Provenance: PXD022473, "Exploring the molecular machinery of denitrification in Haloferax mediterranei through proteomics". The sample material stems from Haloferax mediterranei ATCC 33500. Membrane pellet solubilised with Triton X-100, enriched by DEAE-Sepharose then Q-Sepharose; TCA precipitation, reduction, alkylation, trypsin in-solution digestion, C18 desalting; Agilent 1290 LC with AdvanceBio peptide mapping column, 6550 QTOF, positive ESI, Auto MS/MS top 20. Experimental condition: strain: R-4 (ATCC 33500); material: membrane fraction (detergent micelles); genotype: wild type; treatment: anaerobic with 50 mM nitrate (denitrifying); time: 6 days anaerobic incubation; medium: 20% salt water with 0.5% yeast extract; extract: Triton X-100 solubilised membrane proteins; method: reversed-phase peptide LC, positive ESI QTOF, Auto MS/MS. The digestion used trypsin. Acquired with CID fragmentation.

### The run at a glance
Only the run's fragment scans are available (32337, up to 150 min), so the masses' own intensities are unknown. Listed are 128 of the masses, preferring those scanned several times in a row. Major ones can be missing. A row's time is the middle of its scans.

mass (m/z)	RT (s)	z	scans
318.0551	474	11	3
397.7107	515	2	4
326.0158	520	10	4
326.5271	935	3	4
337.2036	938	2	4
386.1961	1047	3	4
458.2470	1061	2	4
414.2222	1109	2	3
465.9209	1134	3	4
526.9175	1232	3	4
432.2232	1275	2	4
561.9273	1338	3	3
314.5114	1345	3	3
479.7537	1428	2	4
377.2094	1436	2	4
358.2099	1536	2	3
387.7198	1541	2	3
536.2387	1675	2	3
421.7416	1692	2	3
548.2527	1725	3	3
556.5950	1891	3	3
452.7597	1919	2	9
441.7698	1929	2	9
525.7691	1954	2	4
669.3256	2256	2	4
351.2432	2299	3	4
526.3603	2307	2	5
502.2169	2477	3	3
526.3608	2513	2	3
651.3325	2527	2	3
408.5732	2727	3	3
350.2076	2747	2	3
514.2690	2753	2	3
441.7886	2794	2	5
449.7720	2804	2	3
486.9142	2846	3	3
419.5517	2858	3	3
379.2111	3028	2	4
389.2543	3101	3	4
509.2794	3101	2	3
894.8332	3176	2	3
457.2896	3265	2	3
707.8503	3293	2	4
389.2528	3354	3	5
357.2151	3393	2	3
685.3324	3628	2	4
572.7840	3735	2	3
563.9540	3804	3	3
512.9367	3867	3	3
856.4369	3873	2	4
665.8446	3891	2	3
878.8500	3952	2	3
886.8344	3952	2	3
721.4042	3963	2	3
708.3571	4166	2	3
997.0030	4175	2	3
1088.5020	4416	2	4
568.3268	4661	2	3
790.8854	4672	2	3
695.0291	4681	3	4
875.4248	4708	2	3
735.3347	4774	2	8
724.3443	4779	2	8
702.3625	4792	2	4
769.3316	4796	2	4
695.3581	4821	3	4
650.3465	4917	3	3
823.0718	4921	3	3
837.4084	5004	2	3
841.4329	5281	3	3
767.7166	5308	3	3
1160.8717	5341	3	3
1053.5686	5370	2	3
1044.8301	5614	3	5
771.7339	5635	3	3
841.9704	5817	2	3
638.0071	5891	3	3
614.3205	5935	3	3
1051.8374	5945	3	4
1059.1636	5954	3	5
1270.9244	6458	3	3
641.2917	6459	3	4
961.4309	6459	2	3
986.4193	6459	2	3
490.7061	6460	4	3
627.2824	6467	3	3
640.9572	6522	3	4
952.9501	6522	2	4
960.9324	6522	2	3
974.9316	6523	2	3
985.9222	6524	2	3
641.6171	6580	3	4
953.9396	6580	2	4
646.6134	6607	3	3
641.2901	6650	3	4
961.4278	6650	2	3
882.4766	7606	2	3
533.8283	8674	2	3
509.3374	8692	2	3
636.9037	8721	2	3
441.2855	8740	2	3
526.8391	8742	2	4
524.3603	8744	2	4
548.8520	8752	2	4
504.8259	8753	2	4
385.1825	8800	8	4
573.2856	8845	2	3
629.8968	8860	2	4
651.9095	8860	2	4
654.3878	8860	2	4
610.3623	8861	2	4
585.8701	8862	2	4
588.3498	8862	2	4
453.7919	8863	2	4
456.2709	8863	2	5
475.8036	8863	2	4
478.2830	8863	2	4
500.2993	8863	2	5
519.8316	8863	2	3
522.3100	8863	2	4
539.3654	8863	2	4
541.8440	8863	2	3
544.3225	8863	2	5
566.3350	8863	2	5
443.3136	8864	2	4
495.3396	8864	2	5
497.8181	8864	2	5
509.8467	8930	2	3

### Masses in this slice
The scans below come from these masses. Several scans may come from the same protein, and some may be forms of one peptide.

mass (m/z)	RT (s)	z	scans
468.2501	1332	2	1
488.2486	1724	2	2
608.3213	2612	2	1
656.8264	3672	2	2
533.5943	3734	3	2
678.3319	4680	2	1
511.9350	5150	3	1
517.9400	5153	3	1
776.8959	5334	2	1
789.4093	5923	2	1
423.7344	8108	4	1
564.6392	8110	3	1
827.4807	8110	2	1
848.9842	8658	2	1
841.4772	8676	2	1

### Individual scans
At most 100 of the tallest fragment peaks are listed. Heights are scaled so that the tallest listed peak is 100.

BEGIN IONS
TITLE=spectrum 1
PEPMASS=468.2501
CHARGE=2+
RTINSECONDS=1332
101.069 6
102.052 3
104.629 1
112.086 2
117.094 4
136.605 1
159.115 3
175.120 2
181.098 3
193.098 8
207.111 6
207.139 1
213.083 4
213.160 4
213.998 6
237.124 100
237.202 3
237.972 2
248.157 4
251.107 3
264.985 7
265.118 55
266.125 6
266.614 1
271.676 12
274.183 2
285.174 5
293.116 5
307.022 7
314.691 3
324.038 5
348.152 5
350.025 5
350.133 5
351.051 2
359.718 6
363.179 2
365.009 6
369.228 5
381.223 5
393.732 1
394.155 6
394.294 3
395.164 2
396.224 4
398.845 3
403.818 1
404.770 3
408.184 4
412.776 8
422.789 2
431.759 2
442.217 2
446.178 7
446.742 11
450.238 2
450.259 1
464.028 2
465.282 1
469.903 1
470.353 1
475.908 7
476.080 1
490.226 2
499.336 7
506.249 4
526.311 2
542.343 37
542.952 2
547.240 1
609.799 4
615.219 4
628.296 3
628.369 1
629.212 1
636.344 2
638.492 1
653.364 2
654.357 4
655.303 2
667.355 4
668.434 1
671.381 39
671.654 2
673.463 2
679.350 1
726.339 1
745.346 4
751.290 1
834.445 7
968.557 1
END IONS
Rank 1: TYEPK[Carbamyl]VR
Est. probability: 0.90
Also possible: none found
Marked peaks: 112.09 [imm(R-NH3)]; 175.12 [y(1)]; 237.12 [a(2)]; 265.12 [b(2)]; 271.68 [y(4)++]; 274.18 [y(2)]; 293.12 [internal YE]; 394.16 [b(3)]; 542.34 [y(4)]; 653.36 [y(5)-H2O]; 654.36 [y(5)-NH3]; 671.38 [y(5)]; 834.45 [y(6)]

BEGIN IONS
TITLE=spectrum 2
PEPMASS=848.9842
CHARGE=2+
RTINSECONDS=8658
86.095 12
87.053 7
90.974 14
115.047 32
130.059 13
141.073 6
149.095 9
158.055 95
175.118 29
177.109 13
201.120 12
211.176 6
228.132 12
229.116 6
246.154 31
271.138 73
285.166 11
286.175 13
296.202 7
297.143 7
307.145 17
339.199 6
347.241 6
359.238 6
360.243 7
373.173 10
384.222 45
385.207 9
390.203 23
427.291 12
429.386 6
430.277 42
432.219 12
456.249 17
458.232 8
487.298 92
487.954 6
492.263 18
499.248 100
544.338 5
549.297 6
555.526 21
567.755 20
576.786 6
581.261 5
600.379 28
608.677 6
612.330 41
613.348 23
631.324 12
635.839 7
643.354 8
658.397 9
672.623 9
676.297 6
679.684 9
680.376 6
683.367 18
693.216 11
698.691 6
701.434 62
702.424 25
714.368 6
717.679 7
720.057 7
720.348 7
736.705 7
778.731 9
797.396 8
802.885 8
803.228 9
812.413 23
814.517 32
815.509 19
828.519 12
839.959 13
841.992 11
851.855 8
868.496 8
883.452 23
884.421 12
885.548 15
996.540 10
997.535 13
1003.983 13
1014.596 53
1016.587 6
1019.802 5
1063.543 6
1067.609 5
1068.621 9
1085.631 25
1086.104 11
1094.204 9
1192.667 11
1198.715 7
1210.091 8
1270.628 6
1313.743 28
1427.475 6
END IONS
Rank 1: [Carbamyl]-NILDIAEAITLGALAR
Est. probability: 0.90
Also possible: none found
Marked peaks: 86.10 [imm(L/I)]; 130.06 [a(1)]; 158.06 [b(1)]; 175.12 [y(1)]; 229.12 [internal LD]; 246.15 [y(2)]; 271.14 [b(2)]; 286.18 [internal AIT]; 359.24 [y(3)]; 384.22 [b(3)]; 385.21 [internal IAEA]; 430.28 [y(4)]; 487.30 [y(5)]; 499.25 [b(4)]; 600.38 [y(6)]; 612.33 [b(5)]; 683.37 [b(6)]; 701.43 [y(7)]; 812.41 [b(7)]; 814.52 [y(8)]; 883.45 [b(8)]; 885.55 [y(9)]; 996.54 [b(9)]; 997.54 [b(9) iso1]; 1014.60 [y(10)]; 1067.61 [y(11)-H2O]; 1068.62 [y(11)-NH3]; 1085.63 [y(11)]; 1192.67 [b(11)-H2O]; 1198.72 [y(12)]; 1313.74 [y(13)]

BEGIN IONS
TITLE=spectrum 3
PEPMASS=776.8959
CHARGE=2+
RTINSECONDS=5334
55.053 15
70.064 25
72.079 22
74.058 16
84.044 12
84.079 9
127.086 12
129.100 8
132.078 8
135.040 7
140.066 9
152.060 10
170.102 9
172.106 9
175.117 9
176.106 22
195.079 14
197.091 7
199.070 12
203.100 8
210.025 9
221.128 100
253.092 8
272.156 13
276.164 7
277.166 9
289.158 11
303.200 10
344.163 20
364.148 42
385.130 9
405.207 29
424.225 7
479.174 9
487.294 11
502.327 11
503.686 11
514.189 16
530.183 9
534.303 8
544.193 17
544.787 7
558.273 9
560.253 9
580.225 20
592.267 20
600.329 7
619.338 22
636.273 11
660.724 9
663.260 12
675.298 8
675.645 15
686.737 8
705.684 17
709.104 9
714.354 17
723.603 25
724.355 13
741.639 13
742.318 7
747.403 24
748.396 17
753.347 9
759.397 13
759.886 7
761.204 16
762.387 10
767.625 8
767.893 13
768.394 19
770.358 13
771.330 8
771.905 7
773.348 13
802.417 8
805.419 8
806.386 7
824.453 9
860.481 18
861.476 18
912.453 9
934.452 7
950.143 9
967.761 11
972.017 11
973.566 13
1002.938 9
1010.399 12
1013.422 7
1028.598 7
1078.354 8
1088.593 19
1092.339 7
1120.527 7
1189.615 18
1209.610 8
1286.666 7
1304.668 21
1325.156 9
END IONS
Rank 1: TFN[Deamidated]TDLLQTLETR
Est. probability: 0.99
Also possible: none found
Marked peaks: 84.04 [imm(E-H2O)]; 175.12 [y(1)]; 221.13 [a(2)]; 276.16 [y(2)]; 364.15 [b(3)]; 405.21 [y(3)]; 479.17 [internal FN[Deamidated]TD]; 487.29 [y(8)++]; 580.23 [b(5)]; 619.34 [y(5)]; 675.30 [b(6)-H2O]; 747.40 [y(6)]; 767.89 [precursor-H2O++]; 768.39 [precursor-NH3++]; 806.39 [b(7)]; 860.48 [y(7)]; 861.48 [y(7) iso1]; 934.45 [b(8)]; 973.57 [y(8)]; 1088.59 [y(9)]; 1286.67 [y(11)-H2O]; 1304.67 [y(11)]

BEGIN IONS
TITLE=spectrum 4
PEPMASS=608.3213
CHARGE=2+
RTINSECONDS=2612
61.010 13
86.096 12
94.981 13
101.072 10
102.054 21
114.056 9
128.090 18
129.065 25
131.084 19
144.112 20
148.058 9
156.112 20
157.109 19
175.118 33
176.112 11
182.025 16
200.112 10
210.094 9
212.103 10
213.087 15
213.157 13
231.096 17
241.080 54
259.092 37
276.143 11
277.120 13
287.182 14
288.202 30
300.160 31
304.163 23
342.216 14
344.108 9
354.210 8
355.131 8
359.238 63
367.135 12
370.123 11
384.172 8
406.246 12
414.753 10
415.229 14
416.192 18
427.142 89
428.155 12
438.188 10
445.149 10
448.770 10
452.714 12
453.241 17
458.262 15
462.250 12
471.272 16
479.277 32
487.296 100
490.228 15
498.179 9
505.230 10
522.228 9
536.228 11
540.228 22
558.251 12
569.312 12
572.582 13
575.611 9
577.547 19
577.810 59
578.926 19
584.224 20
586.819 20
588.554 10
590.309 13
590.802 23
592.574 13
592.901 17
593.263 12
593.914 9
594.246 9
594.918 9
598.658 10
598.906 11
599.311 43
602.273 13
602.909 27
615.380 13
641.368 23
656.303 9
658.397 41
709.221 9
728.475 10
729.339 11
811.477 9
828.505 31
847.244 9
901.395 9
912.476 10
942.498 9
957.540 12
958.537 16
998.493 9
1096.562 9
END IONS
Rank 1: EEEGLK[Carbamyl]QALR
Est. probability: 0.90
Also possible: none found
Marked peaks: 86.10 [imm(L/I)]; 101.07 [imm(Q)]; 102.05 [a(1)]; 157.11 [y(1)-H2O]; 175.12 [y(1)]; 231.10 [a(2)]; 241.08 [b(2)-H2O]; 259.09 [b(2)]; 288.20 [y(2)]; 342.22 [y(3)-NH3]; 359.24 [y(3)]; 370.12 [b(3)-H2O]; 406.25 [y(7)-NH3++]; 414.75 [y(7)++]; 427.14 [b(4)-H2O]; 445.15 [b(4)]; 479.28 [y(8)++]; 487.30 [y(4)]; 540.23 [b(5)-H2O]; 599.31 [precursor-H2O++]; 641.37 [y(5)-NH3]; 658.40 [y(5)]; 729.34 [b(6)]; 811.48 [y(7)-NH3]; 828.51 [y(7)]; 957.54 [y(8)]

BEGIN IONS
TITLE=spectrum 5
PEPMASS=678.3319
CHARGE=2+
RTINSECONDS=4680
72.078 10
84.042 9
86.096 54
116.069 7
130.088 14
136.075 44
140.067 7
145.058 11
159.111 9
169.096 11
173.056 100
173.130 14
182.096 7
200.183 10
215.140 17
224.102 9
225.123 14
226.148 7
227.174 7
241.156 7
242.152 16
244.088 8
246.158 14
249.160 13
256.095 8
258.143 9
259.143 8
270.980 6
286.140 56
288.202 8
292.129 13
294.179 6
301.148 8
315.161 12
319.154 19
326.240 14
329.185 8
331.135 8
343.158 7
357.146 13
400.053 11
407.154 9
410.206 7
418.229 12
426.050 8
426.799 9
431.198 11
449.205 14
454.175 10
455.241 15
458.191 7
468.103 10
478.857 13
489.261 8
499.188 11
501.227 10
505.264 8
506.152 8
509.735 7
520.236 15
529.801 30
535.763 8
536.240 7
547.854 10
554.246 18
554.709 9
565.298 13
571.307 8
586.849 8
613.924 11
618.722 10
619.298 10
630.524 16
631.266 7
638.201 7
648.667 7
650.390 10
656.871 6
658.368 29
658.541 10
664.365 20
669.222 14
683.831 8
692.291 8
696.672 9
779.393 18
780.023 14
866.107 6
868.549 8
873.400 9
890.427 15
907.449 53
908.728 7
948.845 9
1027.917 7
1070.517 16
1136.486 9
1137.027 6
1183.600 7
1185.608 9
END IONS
Rank 1: [Carbamyl]-ELYQDVFVGDK
Est. probability: 0.90
Also possible: none found
Marked peaks: 86.10 [imm(L/I)]; 130.09 [y(1)-NH3]; 136.08 [imm(Y)]; 145.06 [a(1)]; 173.06 [b(1)]; 258.14 [a(2)]; 286.14 [b(2)]; 301.15 [y(3)-H2O]; 407.15 [internal YQD]; 418.23 [y(4)]; 431.20 [b(3)-H2O]; 449.21 [b(3)]; 520.24 [internal LYQD]; 535.76 [y(9)++]; 565.30 [y(5)]; 664.37 [y(6)]; 692.29 [b(5)]; 779.39 [y(7)]; 890.43 [y(8)-NH3]; 907.45 [y(8)]; 1070.52 [y(9)]; 1183.60 [y(10)]

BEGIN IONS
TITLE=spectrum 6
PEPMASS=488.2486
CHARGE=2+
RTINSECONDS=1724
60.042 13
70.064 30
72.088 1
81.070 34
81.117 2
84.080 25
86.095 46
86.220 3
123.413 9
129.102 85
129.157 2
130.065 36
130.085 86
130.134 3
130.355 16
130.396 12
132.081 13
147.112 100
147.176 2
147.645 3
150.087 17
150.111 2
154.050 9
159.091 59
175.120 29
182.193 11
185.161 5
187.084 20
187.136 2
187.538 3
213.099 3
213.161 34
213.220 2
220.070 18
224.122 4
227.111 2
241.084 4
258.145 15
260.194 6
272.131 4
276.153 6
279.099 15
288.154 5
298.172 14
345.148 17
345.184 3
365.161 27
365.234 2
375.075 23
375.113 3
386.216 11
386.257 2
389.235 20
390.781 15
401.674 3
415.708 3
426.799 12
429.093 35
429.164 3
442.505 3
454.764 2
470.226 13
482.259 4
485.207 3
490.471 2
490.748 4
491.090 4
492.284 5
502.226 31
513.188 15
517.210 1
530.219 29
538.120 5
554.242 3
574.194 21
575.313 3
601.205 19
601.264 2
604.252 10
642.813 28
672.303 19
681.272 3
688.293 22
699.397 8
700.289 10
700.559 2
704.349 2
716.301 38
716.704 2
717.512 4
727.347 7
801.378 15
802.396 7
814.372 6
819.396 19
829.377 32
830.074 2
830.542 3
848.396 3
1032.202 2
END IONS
Rank 1: RDEEWLK
Est. probability: 0.99
Also possible: none found
Marked peaks: 84.08 [imm(K-NH3)]; 86.10 [imm(L/I)]; 129.10 [y(1)-H2O]; 130.09 [y(1)-NH3]; 147.11 [y(1)]; 159.09 [imm(W)]; 260.19 [y(2)]; 272.13 [b(2)]; 401.67 [y(6)-NH3++]; 513.19 [b(4)-NH3]; 530.22 [b(4)]; 575.31 [y(4)]; 704.35 [y(5)]; 716.30 [b(5)]; 801.38 [y(6)-H2O]; 819.40 [y(6)]; 829.38 [b(6)]

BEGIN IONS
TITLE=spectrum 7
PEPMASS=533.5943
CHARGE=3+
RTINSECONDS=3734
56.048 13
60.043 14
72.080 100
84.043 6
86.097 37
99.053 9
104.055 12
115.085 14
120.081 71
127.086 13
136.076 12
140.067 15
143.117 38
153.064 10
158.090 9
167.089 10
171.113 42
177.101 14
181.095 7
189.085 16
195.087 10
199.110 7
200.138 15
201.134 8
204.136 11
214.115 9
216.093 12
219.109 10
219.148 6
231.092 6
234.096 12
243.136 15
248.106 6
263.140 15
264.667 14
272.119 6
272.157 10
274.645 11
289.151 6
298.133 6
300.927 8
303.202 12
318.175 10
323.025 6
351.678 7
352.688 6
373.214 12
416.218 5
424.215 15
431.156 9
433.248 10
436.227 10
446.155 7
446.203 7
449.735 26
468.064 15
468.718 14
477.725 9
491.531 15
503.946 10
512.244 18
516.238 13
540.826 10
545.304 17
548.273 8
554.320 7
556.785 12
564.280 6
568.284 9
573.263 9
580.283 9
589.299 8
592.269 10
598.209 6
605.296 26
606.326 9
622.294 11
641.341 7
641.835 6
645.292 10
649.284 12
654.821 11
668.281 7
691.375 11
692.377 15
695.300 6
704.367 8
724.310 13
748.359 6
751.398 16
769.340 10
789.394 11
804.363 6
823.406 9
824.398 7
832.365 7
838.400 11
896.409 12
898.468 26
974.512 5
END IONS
Rank 1: ELYQDVFVGDK[Carbamyl]SR
Est. probability: 0.35
Also possible: none found
Marked peaks: 72.08 [imm(V)]; 84.04 [imm(E-H2O)]; 86.10 [imm(L/I)]; 120.08 [imm(F)]; 136.08 [imm(Y)]; 158.09 [y(1)-NH3]; 243.14 [b(2)]; 274.65 [y(4)++]; 352.69 [y(6)++]; 416.22 [y(3)-NH3]; 433.25 [y(3)]; 516.24 [b(4)-H2O]; 548.27 [y(4)]; 605.30 [y(5)]; 649.28 [b(5)]; 704.37 [y(6)]; 748.36 [b(6)]

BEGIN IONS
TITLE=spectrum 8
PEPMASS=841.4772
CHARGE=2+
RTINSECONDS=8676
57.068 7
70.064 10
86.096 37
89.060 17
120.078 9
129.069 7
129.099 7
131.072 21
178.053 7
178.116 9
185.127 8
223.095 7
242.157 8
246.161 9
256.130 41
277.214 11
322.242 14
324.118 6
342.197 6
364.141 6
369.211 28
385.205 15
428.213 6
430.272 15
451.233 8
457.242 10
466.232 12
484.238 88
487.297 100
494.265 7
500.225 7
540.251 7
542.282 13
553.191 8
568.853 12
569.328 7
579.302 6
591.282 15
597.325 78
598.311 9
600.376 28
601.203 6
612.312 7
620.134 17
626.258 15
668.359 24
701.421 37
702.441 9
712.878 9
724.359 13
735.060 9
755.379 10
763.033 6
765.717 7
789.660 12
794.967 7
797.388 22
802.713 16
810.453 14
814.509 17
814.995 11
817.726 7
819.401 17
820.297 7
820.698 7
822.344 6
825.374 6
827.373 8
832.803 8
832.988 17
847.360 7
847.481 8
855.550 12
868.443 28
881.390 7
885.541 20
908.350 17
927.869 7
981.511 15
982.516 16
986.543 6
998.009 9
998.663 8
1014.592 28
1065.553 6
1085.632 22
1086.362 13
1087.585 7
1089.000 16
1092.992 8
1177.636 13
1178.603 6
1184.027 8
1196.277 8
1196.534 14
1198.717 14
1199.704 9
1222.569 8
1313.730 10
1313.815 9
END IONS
Relative to scan 2, this peptide measures about 15.01 Da lighter. Recurring here: scan 2's y(6), y(7), y(8), y(9), y(10), y(11), y(12) and y(13). Shifted by that mass: that scan's b(2) to 256.13, b(3) to 369.21, b(4) to 484.24, b(5) to 597.33, b(6) to 668.36.
Rank 1: [Formyl]-NILDIAEAITLGALAR
Est. probability: 0.90
Also possible: none found
Marked peaks: 86.10 [imm(L/I)]; 185.13 [internal IA]; 246.16 [y(2)]; 256.13 [b(2)]; 369.21 [b(3)]; 385.21 [internal IAEA]; 430.27 [y(4)]; 466.23 [b(4)-H2O]; 484.24 [b(4)]; 487.30 [y(5)]; 569.33 [a(5)]; 579.30 [b(5)-H2O]; 597.33 [b(5)]; 600.38 [y(6)]; 668.36 [b(6)]; 701.42 [y(7)]; 814.51 [y(8)]; 868.44 [b(8)]; 885.54 [y(9)]; 981.51 [b(9)]; 982.52 [b(9) iso1]; 1014.59 [y(10)]; 1065.55 [b(10)-NH3]; 1085.63 [y(11)]; 1177.64 [b(11)-H2O]; 1198.72 [y(12)]; 1313.73 [y(13)]

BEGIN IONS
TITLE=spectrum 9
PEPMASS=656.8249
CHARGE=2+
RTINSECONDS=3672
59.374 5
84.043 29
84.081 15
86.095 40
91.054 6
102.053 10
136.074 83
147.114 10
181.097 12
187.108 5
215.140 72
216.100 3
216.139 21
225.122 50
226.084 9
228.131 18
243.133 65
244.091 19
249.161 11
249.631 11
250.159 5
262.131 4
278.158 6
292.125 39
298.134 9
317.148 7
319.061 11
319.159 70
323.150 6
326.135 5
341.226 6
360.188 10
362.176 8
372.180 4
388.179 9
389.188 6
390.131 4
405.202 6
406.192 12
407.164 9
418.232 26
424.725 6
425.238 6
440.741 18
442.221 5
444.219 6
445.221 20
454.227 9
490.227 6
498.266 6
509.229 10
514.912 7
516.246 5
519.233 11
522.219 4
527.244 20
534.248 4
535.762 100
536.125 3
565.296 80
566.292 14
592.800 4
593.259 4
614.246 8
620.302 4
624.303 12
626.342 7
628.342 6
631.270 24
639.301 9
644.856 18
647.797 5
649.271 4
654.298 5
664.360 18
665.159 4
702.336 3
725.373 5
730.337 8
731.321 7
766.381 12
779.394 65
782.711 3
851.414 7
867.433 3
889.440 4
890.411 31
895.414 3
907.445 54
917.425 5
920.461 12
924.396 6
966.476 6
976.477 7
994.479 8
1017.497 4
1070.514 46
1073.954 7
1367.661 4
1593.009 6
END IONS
Compared with scan 5, the neutral mass is about 43.01 Da lighter. Recurring here: scan 5's y(4), y(5), y(6), y(7), y(8), y(9) and y(9)++. Shifted by that mass: that scan's b(2) to 243.13, b(3) to 406.19, b(5) to 649.27.
Rank 1: ELYQDVFVGDK
Est. probability: 0.99
Also possible: none found
Marked peaks: 84.04 [imm(E-H2O)]; 84.08 [imm(K-NH3)]; 86.10 [imm(L/I)]; 102.05 [a(1)]; 136.07 [imm(Y)]; 147.11 [y(1)]; 215.14 [a(2)]; 225.12 [b(2)-H2O]; 243.13 [b(2)]; 244.09 [internal QD]; 292.13 [internal YQ]; 319.16 [y(3)]; 388.18 [b(3)-H2O]; 406.19 [b(3)]; 418.23 [y(4)]; 445.22 [y(8)-H2O++]; 454.23 [y(8)++]; 490.23 [internal QDVF]; 516.25 [b(4)-H2O]; 527.24 [y(9)-NH3++]; 534.25 [b(4)]; 535.76 [y(9)++]; 565.30 [y(5)]; 631.27 [b(5)-H2O]; 649.27 [b(5)]; 664.36 [y(6)]; 730.34 [b(6)-H2O]; 731.32 [b(6)-NH3]; 779.39 [y(7)]; 889.44 [y(8)-H2O]; 890.41 [y(8)-NH3]; 895.41 [b(7)]; 907.45 [y(8)]; 976.48 [b(8)-H2O]; 994.48 [b(8)]; 1070.51 [y(9)]

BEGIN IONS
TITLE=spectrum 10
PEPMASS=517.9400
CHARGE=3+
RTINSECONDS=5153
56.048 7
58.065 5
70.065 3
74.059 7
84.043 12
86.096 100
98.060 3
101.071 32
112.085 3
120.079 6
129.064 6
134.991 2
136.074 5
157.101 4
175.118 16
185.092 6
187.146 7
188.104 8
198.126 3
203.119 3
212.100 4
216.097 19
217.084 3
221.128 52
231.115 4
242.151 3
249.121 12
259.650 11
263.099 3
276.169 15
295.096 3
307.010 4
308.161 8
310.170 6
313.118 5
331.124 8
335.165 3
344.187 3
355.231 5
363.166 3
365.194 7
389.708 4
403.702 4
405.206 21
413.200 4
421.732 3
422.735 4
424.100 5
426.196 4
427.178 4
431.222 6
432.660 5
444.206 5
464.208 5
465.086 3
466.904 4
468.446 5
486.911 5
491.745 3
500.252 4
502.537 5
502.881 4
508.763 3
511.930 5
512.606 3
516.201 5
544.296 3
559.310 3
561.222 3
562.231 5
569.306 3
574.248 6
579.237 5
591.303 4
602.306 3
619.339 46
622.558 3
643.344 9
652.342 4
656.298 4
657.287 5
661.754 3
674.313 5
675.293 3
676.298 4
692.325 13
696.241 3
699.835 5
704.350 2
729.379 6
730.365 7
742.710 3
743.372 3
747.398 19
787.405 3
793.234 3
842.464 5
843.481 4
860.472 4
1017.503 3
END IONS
Compared with scan 3, the neutral mass is about 0.98 Da lighter. The peaks in common include that scan's y(1), y(2), y(3), y(5), y(6) and y(7). Moved by the same mass: that scan's b(3) to 363.17, b(5) to 579.24.
Rank 1: TFNTDLLQTLETR
Est. probability: 0.99
Also possible: none found
Marked peaks: 74.06 [a(1)]; 84.04 [imm(E-H2O)]; 86.10 [imm(L/I)]; 101.07 [imm(Q)]; 112.09 [imm(R-NH3)]; 120.08 [imm(F)]; 175.12 [y(1)]; 188.10 [internal NT-CO]; 216.10 [internal NT]; 221.13 [a(2)]; 231.12 [b(2)-H2O]; 249.12 [b(2)]; 259.65 [y(4)++]; 276.17 [y(2)]; 310.17 [y(5)++]; 331.12 [internal NTD]; 335.17 [a(3)]; 355.23 [internal LLQ]; 363.17 [b(3)]; 365.19 [y(6)-H2O++]; 405.21 [y(3)]; 421.73 [y(7)-H2O++]; 444.21 [internal NTDL]; 464.21 [b(4)]; 511.93 [precursor-H2O+++]; 561.22 [b(5)-H2O]; 579.24 [b(5)]; 602.31 [y(5)-NH3]; 619.34 [y(5)]; 643.34 [y(11)-H2O++]; 652.34 [y(11)++]; 674.31 [b(6)-H2O]; 675.29 [b(6)-NH3]; 692.33 [b(6)]; 729.38 [y(6)-H2O]; 730.37 [y(6)-NH3]; 747.40 [y(6)]; 787.41 [b(7)-H2O]; 842.46 [y(7)-H2O]; 860.47 [y(7)]; 1017.50 [b(9)-NH3]

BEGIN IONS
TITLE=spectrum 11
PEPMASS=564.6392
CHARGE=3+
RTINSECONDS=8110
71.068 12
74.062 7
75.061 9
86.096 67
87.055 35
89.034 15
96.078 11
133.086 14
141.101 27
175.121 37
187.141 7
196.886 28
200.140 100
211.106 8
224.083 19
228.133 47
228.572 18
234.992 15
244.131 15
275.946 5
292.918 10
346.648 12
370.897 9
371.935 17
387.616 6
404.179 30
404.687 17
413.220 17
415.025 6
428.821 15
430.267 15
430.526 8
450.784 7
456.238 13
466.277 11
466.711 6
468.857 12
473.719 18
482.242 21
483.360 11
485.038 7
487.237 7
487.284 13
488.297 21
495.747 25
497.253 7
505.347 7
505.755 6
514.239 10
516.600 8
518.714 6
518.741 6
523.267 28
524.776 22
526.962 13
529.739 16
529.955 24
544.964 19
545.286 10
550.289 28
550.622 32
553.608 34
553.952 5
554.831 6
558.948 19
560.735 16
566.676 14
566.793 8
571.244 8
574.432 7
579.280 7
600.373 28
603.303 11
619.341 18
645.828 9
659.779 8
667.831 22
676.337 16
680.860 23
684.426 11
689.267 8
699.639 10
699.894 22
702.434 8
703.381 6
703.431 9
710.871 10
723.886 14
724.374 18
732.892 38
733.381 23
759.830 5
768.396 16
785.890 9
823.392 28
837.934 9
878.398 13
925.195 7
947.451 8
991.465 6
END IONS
Rank 1: NILDIAEAITLGALAR with a calcium ion in place of two protons (+37.947 Da); the site is not settled
Est. probability: 0.40
Also possible: none found
Marked peaks: 86.10 [imm(L/I)]; 87.06 [a(1)]; 175.12 [y(1)]; 200.14 [a(2)]; 211.11 [b(2)-NH3]; 228.13 [b(2)]; 430.27 [y(4)]; 456.24 [b(4)]; 558.95 [precursor-NH3+++]; 600.37 [y(6)]; 667.83 [y(13)-NH3++]; 676.34 [y(13)++]; 723.89 [y(14)-H2O++]; 724.37 [y(14)-NH3++]; 732.89 [y(14)++]; 878.40 [b(8)]; 991.47 [b(9)]

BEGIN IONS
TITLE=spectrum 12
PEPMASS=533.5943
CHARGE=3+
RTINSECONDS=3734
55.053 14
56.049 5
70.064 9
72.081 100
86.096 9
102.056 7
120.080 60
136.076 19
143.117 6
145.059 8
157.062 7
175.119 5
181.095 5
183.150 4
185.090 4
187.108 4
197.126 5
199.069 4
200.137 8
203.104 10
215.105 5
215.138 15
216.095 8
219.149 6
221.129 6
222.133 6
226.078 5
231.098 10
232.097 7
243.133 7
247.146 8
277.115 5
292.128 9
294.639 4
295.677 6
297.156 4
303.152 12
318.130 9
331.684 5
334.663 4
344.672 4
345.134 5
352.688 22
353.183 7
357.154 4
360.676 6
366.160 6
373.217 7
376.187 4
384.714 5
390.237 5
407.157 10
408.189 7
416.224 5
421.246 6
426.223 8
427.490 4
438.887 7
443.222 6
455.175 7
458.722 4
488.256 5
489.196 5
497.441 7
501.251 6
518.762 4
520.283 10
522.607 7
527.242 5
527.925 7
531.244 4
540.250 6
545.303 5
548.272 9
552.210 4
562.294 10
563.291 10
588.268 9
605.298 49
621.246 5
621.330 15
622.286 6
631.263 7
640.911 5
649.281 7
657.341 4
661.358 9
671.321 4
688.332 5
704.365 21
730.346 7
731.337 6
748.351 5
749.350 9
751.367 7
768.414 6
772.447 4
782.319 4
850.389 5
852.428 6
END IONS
Compared with scan 9, this peptide measures about 286.13 Da heavier. Shared peaks include that scan's b(2) and b(5). Shifted by that mass: that scan's y(3) to 605.30 (y(5) here), y(4) to 704.37 (y(6) here).
Rank 1: ELYQDVFVGDK[Carbamyl]SR
Est. probability: 0.85
Also possible: none found
Marked peaks: 72.08 [imm(V)]; 86.10 [imm(L/I)]; 102.06 [a(1)]; 120.08 [imm(F)]; 136.08 [imm(Y)]; 175.12 [y(1)]; 215.14 [a(2)]; 243.13 [b(2)]; 292.13 [internal YQ]; 294.64 [y(5)-NH3++]; 303.15 [y(5)++]; 352.69 [y(6)++]; 407.16 [internal YQD]; 416.22 [y(3)-NH3]; 426.22 [y(7)++]; 443.22 [internal VGDK[Carbamyl]]; 527.93 [precursor-NH3+++]; 531.24 [y(4)-NH3]; 548.27 [y(4)]; 588.27 [y(5)-NH3]; 605.30 [y(5)]; 631.26 [b(5)-H2O]; 649.28 [b(5)]; 704.37 [y(6)]; 730.35 [b(6)-H2O]; 748.35 [b(6)]

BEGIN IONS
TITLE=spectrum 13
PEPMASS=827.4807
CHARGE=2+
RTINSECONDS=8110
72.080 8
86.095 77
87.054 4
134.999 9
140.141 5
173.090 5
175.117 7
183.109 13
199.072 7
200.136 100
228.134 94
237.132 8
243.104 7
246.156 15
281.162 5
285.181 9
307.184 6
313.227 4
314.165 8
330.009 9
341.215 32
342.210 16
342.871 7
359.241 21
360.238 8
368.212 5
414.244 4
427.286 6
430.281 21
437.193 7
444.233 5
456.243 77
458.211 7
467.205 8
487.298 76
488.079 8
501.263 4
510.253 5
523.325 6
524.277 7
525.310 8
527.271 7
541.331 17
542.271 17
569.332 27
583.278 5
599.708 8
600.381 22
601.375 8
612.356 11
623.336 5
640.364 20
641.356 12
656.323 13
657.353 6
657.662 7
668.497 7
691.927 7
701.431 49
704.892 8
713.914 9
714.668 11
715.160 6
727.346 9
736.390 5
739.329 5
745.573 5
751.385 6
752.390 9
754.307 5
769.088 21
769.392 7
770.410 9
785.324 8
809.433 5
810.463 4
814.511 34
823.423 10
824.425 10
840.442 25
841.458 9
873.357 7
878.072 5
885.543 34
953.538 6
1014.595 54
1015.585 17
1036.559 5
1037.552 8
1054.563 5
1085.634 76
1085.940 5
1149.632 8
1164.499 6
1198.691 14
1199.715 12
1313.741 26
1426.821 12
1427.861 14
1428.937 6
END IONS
Against scan 8, this peptide measures about 27.99 Da lighter. The peaks in common include that scan's y(5), y(6), y(7), y(8), y(9), y(10), y(11) and y(13). Moved by the same mass: scan 8's b(2) to 228.13, b(3) to 341.22, b(4) to 456.24, b(5) to 569.33, b(6) to 640.36.
Rank 1: NILDIAEAITLGALAR
Est. probability: 0.99
Also possible: none found
Marked peaks: 86.10 [imm(L/I)]; 175.12 [y(1)]; 200.14 [a(2)]; 228.13 [b(2)]; 246.16 [y(2)]; 313.23 [a(3)]; 341.22 [b(3)]; 342.21 [y(3)-NH3]; 359.24 [y(3)]; 430.28 [y(4)]; 456.24 [b(4)]; 487.30 [y(5)]; 541.33 [a(5)]; 569.33 [b(5)]; 600.38 [y(6)]; 623.34 [b(6)-NH3]; 640.36 [b(6)]; 701.43 [y(7)]; 713.91 [y(14)++]; 751.39 [b(7)-H2O]; 752.39 [b(7)-NH3]; 814.51 [y(8)]; 823.42 [b(8)-NH3]; 824.43 [b(8)-NH3 iso1]; 840.44 [b(8)]; 885.54 [y(9)]; 953.54 [b(9)]; 1014.60 [y(10)]; 1036.56 [b(10)-H2O]; 1037.55 [b(10)-NH3]; 1054.56 [b(10)]; 1085.63 [y(11)]; 1149.63 [b(11)-H2O]; 1313.74 [y(13)]; 1426.82 [y(14)]

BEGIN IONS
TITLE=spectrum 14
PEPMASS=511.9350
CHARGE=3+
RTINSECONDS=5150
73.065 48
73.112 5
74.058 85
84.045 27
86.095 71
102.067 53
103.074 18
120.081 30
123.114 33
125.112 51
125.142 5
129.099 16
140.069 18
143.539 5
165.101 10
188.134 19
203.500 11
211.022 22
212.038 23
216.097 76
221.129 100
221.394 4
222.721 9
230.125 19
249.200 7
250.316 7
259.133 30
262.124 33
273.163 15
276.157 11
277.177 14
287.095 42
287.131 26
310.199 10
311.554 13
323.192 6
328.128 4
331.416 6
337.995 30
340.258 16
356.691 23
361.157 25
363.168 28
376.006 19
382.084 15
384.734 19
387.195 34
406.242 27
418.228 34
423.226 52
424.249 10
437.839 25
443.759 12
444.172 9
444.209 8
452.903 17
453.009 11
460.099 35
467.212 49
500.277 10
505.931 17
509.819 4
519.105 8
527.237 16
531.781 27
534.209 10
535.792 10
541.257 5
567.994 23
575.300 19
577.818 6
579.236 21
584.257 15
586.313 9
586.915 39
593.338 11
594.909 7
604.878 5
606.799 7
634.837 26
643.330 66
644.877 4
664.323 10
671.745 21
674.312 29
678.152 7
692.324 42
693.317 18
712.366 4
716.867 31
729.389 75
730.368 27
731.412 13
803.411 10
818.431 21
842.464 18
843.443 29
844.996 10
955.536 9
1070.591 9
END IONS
Rank 1: TFNTDLLQTLE[Dehydrated]TR
Est. probability: 0.45
Also possible: TFNTDLLQTLET[Dehydrated]R (0.40)
Marked peaks (top candidate): 74.06 [a(1)]; 86.10 [imm(L/I)]; 120.08 [imm(F)]; 221.13 [a(2)]; 259.13 [y(2)-NH3]; 363.17 [b(3)]; 387.20 [y(3)]; 500.28 [y(4)]; 505.93 [precursor-H2O+++]; 535.79 [y(9)++]; 579.24 [b(5)]; 586.31 [y(10)++]; 643.33 [y(11)++]; 664.32 [a(6)]; 674.31 [b(6)-H2O]; 692.32 [b(6)]; 712.37 [y(6)-NH3]; 716.87 [y(12)++]; 729.39 [y(6)]; 842.46 [y(7)]; 955.54 [y(8)]; 1070.59 [y(9)]

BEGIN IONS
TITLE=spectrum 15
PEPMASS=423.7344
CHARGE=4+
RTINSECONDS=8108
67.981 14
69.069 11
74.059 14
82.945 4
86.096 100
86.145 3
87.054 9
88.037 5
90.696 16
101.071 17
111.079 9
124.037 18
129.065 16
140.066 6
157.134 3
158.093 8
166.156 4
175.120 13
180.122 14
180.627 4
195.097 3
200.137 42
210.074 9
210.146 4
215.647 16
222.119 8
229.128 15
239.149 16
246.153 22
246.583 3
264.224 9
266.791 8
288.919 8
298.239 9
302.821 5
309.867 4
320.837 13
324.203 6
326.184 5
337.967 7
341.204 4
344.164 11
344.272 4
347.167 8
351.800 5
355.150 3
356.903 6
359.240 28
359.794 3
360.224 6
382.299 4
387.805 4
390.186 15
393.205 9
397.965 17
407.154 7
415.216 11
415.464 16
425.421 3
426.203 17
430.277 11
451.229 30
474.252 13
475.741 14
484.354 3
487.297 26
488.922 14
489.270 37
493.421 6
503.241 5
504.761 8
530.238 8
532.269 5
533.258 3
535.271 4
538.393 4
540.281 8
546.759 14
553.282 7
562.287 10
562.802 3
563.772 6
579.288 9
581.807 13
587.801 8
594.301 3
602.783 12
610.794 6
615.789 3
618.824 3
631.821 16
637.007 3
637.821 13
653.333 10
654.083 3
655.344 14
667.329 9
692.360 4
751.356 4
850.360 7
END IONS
Rank 1: NILDIAEAITLGALAR plus a calcium ion in place of two protons (+37.947 Da), site not determined
Est. probability: 0.40
Also possible: none found
Marked peaks: 74.06 [imm(T)]; 86.10 [imm(L/I)]; 87.05 [a(1)]; 158.09 [y(1)-NH3]; 175.12 [y(1)]; 180.12 [y(3)++]; 200.14 [a(2)]; 229.13 [y(2)-NH3]; 246.15 [y(2)]; 359.24 [y(3)]; 430.28 [y(4)]; 487.30 [y(5)]; 553.28 [y(11)-H2O++]; 562.29 [y(11)++]; 618.82 [y(12)++]; 667.33 [y(13)-H2O++]

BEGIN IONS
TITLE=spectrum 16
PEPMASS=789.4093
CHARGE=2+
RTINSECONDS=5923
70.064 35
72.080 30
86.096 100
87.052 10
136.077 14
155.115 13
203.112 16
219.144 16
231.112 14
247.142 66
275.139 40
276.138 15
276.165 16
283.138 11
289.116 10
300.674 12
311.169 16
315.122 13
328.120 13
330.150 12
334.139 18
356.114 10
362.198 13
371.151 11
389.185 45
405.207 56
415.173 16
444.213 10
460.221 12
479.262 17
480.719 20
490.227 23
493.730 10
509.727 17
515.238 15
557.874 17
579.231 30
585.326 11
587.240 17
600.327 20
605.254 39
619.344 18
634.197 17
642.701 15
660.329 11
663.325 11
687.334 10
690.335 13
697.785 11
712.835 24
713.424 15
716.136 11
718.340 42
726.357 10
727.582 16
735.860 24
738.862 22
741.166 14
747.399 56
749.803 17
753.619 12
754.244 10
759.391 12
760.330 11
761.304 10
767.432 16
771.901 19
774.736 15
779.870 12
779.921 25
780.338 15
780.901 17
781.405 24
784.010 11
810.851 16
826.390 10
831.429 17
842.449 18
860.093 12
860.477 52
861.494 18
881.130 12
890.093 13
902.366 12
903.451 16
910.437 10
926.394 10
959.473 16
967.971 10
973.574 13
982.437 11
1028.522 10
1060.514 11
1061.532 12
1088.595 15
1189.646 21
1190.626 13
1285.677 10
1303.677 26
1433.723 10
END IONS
Relative to scan 10, this peptide measures about 26.01 Da heavier. The peaks in common include scan 10's y(2), y(3), y(5), y(6) and y(7). Moved by the same mass: scan 10's b(5) to 605.25, b(6) to 718.34.
Rank 1: [Delta:H(2)C(2)]-TFNTDLLQTLETR
Est. probability: 0.90
Also possible: none found
Marked peaks: 86.10 [imm(L/I)]; 247.14 [a(2)]; 275.14 [b(2)]; 276.17 [y(2)]; 389.19 [b(3)]; 405.21 [y(3)]; 490.23 [b(4)]; 587.24 [b(5)-H2O]; 605.25 [b(5)]; 619.34 [y(5)]; 718.34 [b(6)]; 747.40 [y(6)]; 780.90 [precursor-NH3++]; 781.41 [precursor-NH3++ iso1]; 831.43 [b(7)]; 860.48 [y(7)]; 959.47 [b(8)]; 973.57 [y(8)]; 1060.51 [b(9)]; 1088.60 [y(9)]; 1189.65 [y(10)]; 1285.68 [y(11)-H2O]; 1303.68 [y(11)]; 1433.72 [y(12)-NH3]

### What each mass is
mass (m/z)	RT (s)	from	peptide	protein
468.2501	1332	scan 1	TYEPK[Carbamyl]VR	sdhA
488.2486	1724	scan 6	RDEEWLK	sdhA
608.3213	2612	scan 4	EEEGLK[Carbamyl]QALR	sdhA
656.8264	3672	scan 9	ELYQDVFVGDK	sdhA
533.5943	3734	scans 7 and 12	ELYQDVFVGDK[Carbamyl]SR	sdhA
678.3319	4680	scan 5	[Carbamyl]-ELYQDVFVGDK	sdhA
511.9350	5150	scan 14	TFNTDLLQTLE[Dehydrated]TR (site uncertain)	sdhA
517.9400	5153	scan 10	TFNTDLLQTLETR	sdhA
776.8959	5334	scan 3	TFN[Deamidated]TDLLQTLETR	sdhA
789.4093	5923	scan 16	[Delta:H(2)C(2)]-TFNTDLLQTLETR	sdhA
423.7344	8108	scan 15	NILDIAEAITLGALAR + a calcium ion in place of two protons (+37.947 Da) (site open) (only a guess)	sdhA, if the peptide is right
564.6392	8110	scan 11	NILDIAEAITLGALAR, carrying a calcium ion in place of two protons (+37.947 Da) at an undetermined site (only a guess)	sdhA, if the peptide is right
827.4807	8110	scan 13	NILDIAEAITLGALAR	sdhA
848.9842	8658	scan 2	[Carbamyl]-NILDIAEAITLGALAR	sdhA
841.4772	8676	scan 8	[Formyl]-NILDIAEAITLGALAR	sdhA

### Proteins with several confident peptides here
- Scans 1, 2, 3, 4, 5, 6, 8, 9, 10, 12, 13, 14 and 16: 7 peptides of succinate dehydrogenase (sdhA, I3R8D5). These scans cover residues 502-511, 518-559, 575-581 and 607-613 of its 615 residues. Scans 7, 11 and 15 may belong here too.